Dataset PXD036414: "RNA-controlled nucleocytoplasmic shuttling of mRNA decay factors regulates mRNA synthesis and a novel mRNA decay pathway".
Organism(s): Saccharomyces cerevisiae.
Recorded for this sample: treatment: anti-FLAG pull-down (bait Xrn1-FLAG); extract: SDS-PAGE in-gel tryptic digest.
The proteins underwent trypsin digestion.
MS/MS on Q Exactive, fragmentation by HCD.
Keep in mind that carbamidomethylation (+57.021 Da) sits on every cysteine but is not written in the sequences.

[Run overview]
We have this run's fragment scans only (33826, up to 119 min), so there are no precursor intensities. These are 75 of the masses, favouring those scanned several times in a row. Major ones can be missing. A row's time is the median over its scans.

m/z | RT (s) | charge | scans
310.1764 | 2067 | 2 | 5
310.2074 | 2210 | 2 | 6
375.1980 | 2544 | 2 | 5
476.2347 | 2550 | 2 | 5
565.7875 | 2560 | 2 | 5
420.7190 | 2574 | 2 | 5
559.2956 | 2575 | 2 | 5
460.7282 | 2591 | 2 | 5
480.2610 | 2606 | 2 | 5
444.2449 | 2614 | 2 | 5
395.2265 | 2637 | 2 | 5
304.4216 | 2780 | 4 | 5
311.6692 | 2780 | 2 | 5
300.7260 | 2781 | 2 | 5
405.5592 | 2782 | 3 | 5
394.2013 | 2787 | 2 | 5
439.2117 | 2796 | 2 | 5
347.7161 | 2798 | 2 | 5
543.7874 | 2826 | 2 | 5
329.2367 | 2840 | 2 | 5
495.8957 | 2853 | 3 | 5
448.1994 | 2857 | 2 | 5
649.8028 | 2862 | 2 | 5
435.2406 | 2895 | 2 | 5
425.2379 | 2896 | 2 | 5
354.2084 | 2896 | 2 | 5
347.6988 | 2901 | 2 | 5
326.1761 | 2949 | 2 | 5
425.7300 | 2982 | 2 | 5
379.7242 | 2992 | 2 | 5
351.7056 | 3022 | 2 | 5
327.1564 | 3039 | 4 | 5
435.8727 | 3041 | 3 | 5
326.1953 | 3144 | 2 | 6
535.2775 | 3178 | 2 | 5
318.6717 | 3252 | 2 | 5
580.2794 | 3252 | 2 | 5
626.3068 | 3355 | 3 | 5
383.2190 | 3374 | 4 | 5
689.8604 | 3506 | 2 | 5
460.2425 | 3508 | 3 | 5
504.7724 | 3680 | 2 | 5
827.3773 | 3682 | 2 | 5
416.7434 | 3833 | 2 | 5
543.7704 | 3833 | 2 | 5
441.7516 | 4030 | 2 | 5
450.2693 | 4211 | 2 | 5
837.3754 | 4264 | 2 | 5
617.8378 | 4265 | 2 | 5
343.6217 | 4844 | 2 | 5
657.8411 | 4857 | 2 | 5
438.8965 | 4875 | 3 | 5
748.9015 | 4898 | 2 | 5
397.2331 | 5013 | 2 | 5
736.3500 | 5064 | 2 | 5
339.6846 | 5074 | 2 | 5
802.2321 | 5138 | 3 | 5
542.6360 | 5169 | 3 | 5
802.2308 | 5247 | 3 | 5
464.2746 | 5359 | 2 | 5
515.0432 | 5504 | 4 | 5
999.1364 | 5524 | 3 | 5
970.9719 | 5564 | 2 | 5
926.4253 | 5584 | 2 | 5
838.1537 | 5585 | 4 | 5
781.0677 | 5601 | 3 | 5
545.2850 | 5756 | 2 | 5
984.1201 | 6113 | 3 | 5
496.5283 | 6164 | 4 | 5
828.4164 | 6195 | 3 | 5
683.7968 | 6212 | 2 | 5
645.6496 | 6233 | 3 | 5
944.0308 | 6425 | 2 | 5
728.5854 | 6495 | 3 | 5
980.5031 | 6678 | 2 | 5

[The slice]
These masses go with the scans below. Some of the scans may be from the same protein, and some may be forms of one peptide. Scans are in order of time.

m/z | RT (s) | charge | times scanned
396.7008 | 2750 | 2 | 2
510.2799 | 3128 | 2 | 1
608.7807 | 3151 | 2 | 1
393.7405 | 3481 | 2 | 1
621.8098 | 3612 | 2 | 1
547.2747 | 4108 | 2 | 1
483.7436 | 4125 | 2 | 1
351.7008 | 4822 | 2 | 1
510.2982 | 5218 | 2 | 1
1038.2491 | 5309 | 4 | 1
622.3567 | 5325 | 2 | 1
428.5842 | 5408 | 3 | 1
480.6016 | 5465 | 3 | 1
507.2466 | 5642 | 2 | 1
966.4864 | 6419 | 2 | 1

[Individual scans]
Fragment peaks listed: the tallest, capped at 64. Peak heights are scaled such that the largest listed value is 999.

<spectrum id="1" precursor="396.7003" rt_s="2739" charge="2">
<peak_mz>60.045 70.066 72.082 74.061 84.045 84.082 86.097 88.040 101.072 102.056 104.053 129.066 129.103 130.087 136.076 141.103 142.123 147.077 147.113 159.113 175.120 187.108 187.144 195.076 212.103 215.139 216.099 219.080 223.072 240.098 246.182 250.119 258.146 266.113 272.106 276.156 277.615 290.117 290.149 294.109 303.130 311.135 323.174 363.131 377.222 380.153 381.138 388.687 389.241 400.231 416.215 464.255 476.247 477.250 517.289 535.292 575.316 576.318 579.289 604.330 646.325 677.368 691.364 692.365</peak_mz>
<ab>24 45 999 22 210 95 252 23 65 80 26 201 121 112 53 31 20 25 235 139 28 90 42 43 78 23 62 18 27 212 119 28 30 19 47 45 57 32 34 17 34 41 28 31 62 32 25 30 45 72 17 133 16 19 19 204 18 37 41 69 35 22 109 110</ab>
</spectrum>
Fragment annotation:
60.045,Imm-S
72.082,Imm-V
84.045,Imm-E-18
84.082,Imm-K-17
101.072,Imm-Q
102.056,a1
104.053,Imm-M
129.103,y1-18
130.087,y1-17
147.113,y1
219.080,int(SM)
240.098,b2-18
246.182,y2
272.106,int(ASM-18)
290.117,int(ASM)
311.135,b3-18
323.174,y6-18^2
377.222,y3
464.255,y4
535.292,y5
646.325,y6-17
Shortlist:
#1 EQASMVK (confidence 0.99)

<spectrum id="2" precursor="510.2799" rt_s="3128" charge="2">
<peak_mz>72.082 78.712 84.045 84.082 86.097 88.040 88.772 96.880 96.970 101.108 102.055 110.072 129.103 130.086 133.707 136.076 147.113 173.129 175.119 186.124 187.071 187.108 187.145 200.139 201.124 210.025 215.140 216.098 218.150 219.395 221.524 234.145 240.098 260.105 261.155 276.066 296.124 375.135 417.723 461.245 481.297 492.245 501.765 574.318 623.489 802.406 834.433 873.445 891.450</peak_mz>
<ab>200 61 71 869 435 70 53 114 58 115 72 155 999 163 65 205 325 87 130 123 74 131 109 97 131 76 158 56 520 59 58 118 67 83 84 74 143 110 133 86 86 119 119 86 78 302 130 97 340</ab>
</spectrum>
Fragment annotation:
84.045,Imm-Q-17
84.082,Imm-K-17
86.097,Imm-L/I
88.040,Imm-D
101.108,a1
129.103,y1-18
130.086,y1-17
136.076,Imm-Y
147.113,y1
186.124,b2
200.139,y2-18
201.124,y2-17
218.150,y2
417.723,y7^2
501.765,prec-17^2
574.318,y5
802.406,b7
834.433,y7
873.445,b8
891.450,y8
Shortlist:
#1 KGPYLQDAK (confidence 0.99)

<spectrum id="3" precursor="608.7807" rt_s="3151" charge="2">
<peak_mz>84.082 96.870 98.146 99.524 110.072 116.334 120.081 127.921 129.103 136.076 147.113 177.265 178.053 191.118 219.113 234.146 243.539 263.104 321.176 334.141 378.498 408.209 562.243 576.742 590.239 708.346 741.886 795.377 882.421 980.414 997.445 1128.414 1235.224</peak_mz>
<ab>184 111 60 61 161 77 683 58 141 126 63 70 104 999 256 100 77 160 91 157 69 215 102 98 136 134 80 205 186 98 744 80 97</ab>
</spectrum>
Fragment annotation:
84.082,Imm-K-17
120.081,Imm-F
129.103,y1-18
147.113,y1
191.118,a2
219.113,b2
234.146,y2
263.104,int(FD)
321.176,y3
334.141,b3
408.209,y4
708.346,y7
795.377,y8
882.421,y9
980.414,y10-17
997.445,y10
Shortlist:
#1 AFDSSSNVSSSK with an M+1 precursor (confidence 0.90)

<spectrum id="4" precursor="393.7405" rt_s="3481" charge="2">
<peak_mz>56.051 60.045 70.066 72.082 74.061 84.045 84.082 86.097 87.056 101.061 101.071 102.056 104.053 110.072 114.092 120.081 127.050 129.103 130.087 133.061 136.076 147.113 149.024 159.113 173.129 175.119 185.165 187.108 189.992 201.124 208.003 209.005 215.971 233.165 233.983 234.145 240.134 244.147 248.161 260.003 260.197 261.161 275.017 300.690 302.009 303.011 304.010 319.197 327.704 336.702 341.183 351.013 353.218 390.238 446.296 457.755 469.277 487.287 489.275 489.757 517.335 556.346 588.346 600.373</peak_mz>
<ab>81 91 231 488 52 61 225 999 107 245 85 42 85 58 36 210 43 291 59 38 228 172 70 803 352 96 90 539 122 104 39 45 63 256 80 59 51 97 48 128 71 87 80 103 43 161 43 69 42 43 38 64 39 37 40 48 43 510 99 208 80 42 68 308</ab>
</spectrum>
Fragment annotation:
60.045,a1
70.066,Imm-P
72.082,Imm-V
74.061,Imm-T
84.082,Imm-K-17
86.097,Imm-L/I
129.103,y1-18
130.087,y1-17
147.113,y1
159.113,a2
187.108,b2
240.134,int(PAA)
244.147,y5^2
248.161,y2
300.690,y6^2
319.197,y3
341.183,int(PAAT)
353.218,int(LPAA)
390.238,y4
469.277,y5-18
487.287,y5
600.373,y6
Shortlist:
#1 SVLPAATK (confidence 0.99)

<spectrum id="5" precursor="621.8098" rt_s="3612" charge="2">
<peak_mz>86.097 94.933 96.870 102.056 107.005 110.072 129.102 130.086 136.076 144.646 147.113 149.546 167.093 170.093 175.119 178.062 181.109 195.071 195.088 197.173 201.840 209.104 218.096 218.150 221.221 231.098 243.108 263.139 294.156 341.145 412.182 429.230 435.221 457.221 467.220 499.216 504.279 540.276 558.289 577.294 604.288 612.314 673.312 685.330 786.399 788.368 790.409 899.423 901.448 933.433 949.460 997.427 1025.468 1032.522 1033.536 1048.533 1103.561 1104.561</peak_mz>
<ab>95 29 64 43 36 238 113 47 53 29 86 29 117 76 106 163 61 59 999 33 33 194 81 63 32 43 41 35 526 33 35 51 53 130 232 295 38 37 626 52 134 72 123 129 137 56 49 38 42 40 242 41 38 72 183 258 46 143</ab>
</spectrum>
Fragment annotation:
86.097,Imm-L/I
102.056,Imm-E
110.072,Imm-H
129.102,y1-18
130.086,y1-17
136.076,Imm-Y
147.113,y1
167.093,a2
195.088,b2
218.150,y2
263.139,int(VY)
294.156,b3
341.145,int(PNE)
412.182,int(PNEA)
457.221,b4
540.276,y5-18
558.289,y5
673.312,y6
685.330,b6
786.399,y7
949.460,y8
1025.468,b9
1048.533,y9
Shortlist:
#1 GHVYIDPNEAK (confidence 0.99)

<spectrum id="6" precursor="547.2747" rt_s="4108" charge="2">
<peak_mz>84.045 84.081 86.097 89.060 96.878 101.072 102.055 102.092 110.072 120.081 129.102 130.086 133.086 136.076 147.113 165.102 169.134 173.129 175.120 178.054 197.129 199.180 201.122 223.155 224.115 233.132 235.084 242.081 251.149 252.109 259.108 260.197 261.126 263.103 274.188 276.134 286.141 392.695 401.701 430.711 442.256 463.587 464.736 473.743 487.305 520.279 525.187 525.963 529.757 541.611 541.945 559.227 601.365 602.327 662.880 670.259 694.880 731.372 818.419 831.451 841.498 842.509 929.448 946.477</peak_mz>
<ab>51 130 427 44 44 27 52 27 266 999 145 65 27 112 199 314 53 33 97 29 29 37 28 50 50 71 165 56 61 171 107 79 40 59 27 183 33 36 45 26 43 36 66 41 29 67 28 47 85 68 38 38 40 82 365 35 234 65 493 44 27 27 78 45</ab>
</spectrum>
Fragment annotation:
84.045,Imm-Q-17
84.081,Imm-K-17
86.097,Imm-L/I
101.072,Imm-Q
120.081,Imm-F
129.102,y1-18
130.086,y1-17
147.113,y1
259.108,b2-17
260.197,y2
276.134,b2
473.743,y8^2
601.365,y5
818.419,y7
946.477,y8
Shortlist:
#1 FQGCNNLIK (confidence 0.99)

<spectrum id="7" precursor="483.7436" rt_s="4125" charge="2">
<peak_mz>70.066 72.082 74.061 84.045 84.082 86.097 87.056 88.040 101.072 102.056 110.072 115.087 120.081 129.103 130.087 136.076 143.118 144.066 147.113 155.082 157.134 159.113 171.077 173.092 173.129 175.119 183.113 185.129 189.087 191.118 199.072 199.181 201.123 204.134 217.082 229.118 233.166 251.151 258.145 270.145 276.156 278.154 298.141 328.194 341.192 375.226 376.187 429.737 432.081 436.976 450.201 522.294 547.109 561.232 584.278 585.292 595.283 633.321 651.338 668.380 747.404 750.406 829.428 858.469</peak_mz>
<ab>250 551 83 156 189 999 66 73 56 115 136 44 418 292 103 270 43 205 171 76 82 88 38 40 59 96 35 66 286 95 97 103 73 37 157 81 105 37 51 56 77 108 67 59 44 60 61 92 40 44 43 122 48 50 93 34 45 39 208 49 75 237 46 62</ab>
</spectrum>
Fragment annotation:
72.082,Imm-V
74.061,Imm-T
84.045,Imm-E-18
84.082,Imm-K-17
88.040,a1
102.056,Imm-E
120.081,Imm-F
129.103,y1-18
130.087,y1-17
147.113,y1
189.087,a2
199.072,b2-18
217.082,b2
258.145,y2-18
276.156,y2
298.141,b3-18
375.226,y3
376.187,int(VEF)
522.294,y4
633.321,y5-18
651.338,y5
750.406,y6
Shortlist:
#1 DTVEFVEK (confidence 0.99)

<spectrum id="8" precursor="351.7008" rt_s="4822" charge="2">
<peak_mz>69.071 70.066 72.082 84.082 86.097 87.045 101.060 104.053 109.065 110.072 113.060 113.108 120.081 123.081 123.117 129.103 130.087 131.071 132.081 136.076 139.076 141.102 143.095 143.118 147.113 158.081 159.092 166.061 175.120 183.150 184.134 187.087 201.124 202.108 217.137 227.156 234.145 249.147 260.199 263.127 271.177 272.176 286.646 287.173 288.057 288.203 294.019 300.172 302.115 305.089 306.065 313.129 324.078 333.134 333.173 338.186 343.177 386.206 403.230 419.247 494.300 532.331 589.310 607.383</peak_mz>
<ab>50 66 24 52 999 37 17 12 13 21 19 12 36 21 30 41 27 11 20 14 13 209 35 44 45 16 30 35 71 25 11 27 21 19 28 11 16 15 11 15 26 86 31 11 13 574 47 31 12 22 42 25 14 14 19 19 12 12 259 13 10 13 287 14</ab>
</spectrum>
Fragment annotation: nothing assigned
Shortlist: no reliable match

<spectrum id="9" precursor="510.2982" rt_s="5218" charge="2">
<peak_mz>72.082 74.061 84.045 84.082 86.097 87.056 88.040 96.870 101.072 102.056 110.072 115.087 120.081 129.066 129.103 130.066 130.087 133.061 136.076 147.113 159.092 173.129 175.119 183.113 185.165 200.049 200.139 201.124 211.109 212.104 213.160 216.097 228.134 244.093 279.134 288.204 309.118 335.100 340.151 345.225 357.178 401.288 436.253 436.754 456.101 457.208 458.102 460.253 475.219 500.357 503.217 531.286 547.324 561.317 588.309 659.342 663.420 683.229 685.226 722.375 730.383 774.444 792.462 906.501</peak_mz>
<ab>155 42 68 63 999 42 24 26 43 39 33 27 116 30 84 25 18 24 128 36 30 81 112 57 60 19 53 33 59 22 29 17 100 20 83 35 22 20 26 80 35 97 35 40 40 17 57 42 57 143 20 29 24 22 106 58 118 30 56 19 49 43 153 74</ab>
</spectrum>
Fragment annotation:
72.082,Imm-V
84.045,Imm-E-18
86.097,Imm-L/I
87.056,Imm-N
102.056,Imm-E
136.076,Imm-Y
175.119,y1
185.165,int(VL-28)
200.139,a2
211.109,b2-17
213.160,int(VL)
216.097,int(NE-28)
228.134,b2
244.093,int(NE)
288.204,y2
340.151,b3-17
357.178,b3
401.288,y3
500.357,y4
503.217,b4-17
663.420,y5
792.462,y6
906.501,y7
Shortlist:
#1 LNEYVLLR (confidence 0.99)

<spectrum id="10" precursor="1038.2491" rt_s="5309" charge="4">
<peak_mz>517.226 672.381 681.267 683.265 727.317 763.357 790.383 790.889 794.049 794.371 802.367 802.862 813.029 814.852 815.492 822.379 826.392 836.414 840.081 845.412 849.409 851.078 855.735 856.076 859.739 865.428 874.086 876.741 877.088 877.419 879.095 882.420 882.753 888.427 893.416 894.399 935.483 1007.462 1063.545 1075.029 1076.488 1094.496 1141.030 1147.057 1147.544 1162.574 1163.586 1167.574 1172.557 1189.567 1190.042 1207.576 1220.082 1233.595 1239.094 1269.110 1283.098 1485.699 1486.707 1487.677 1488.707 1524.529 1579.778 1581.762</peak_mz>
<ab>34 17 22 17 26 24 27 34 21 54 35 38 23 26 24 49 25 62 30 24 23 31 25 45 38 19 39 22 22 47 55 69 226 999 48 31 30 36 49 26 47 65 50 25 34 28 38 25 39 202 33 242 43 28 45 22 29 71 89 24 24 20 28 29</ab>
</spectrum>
Fragment annotation: nothing assigned
Shortlist: unassigned

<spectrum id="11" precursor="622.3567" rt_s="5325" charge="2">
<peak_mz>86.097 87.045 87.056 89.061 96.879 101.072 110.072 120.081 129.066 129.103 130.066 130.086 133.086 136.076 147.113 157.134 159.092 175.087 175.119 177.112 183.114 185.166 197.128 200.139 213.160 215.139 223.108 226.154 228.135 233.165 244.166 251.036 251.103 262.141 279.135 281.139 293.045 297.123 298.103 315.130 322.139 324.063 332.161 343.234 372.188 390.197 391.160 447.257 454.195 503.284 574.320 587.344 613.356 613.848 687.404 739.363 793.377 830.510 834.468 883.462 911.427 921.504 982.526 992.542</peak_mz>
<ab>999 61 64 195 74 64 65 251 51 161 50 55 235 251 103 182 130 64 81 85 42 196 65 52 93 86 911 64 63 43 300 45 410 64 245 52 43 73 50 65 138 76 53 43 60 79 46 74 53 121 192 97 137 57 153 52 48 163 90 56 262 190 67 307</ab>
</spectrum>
Fragment annotation:
86.097,Imm-L/I
101.072,a1
120.081,Imm-F
129.103,y1-18
130.086,y1-17
147.113,y1
226.154,y2-18
228.135,int(VGA)
244.166,y2
298.103,b3-17
315.130,b3
343.234,y3
454.195,b5-17
613.356,prec-18^2
613.848,prec-17^2
830.510,y8
883.462,b9-18
Shortlist:
#1 QGEVGAVFIVPK (confidence 0.90)

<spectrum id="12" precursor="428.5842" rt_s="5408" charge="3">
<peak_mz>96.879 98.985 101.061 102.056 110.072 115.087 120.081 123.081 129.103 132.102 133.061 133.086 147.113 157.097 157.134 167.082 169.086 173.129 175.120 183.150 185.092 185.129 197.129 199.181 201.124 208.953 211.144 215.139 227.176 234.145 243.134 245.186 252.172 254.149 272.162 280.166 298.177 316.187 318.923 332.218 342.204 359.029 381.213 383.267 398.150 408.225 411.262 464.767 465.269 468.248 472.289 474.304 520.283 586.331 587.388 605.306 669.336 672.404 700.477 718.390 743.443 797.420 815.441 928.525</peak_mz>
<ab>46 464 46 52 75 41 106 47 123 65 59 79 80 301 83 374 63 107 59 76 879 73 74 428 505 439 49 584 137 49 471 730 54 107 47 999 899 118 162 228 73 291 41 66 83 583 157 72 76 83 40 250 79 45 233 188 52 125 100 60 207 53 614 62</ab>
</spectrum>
Fragment annotation:
102.056,Imm-E
110.072,Imm-H
120.081,Imm-F
129.103,y1-18
147.113,y1
199.181,a2
227.176,b2
234.145,y2
381.213,y3
408.225,y7^2
464.767,y8^2
465.269,y8^2 isotope
468.248,y4
520.283,y9-18^2
605.306,y5
669.336,int(PLHSFS)
718.390,y6
815.441,y7
928.525,y8
Shortlist:
#1 ILEIPLHSFSK (confidence 0.99)

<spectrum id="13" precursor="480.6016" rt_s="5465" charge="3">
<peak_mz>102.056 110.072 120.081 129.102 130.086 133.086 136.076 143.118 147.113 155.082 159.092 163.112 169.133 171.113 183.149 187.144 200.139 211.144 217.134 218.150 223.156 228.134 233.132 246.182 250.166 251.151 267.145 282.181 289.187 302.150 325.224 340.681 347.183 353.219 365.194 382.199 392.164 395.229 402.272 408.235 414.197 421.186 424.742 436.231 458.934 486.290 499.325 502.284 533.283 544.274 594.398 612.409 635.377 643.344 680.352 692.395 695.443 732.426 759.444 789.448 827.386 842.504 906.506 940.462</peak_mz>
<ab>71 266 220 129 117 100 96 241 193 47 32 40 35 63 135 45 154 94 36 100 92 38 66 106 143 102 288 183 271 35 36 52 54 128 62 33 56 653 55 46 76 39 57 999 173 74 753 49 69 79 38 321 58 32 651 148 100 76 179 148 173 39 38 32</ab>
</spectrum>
Fragment annotation: nothing assigned
Shortlist: unassigned

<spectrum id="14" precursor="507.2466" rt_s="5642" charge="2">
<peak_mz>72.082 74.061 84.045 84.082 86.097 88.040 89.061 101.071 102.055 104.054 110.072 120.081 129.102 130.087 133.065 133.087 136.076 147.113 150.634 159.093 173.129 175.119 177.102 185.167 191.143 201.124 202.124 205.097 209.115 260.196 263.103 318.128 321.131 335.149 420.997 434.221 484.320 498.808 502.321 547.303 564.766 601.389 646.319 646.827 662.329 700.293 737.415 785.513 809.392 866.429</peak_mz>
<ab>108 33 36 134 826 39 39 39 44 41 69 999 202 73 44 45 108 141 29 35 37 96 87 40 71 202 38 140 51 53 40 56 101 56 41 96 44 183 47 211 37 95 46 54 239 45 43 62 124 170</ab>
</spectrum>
Fragment annotation:
72.082,Imm-V
86.097,Imm-L/I
88.040,Imm-D
120.081,Imm-F
175.119,y1
177.102,a2
205.097,b2
263.103,int(FD)
335.149,y2
434.221,y3
547.303,y4
662.329,y5
809.392,y6
Shortlist:
#1 FGFDLVCR (confidence 0.99)

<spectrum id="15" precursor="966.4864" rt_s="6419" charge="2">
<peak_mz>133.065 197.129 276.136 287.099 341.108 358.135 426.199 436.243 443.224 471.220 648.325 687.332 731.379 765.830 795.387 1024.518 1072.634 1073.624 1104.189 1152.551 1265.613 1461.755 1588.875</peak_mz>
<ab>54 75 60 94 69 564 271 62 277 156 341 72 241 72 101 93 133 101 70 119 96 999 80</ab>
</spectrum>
Fragment annotation: nothing assigned
Shortlist: unknown

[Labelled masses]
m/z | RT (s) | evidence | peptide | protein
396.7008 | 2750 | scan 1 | EQASMVK | IMD4
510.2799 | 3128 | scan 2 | KGPYLQDAK | PRP42
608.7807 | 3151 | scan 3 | AFDSSSNVSSSK with an M+1 precursor | DCP2
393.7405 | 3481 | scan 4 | SVLPAATK | ARP9
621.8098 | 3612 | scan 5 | GHVYIDPNEAK | RPG1
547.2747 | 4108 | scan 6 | FQGCNNLIK | ARP9
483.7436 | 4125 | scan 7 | DTVEFVEK | PRP42
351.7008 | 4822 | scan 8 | unlabelled | -
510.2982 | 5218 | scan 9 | LNEYVLLR | PRP42
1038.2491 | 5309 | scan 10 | unlabelled | -
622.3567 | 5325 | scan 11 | QGEVGAVFIVPK | SWP82
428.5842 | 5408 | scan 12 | ILEIPLHSFSK | PRP42
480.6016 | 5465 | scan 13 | unlabelled | -
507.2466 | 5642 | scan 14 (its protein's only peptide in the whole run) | FGFDLVCR | PPZ1 (or a close relative) (rests on one peptide)
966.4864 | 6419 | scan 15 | unlabelled | -

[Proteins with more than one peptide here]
- Scans 2, 7, 9 and 12: 4 peptides of U1 small nuclear ribonucleoprotein component PRP42 (PRP42, Q03776). These scans cover residues 171-181, 222-230, 358-365 and 451-458 of its 544 residues.
- Scans 4 and 6: 2 peptides of Actin-like protein ARP9 (ARP9, Q05123). These scans cover residues 299-307 and 375-382 of its 467 residues.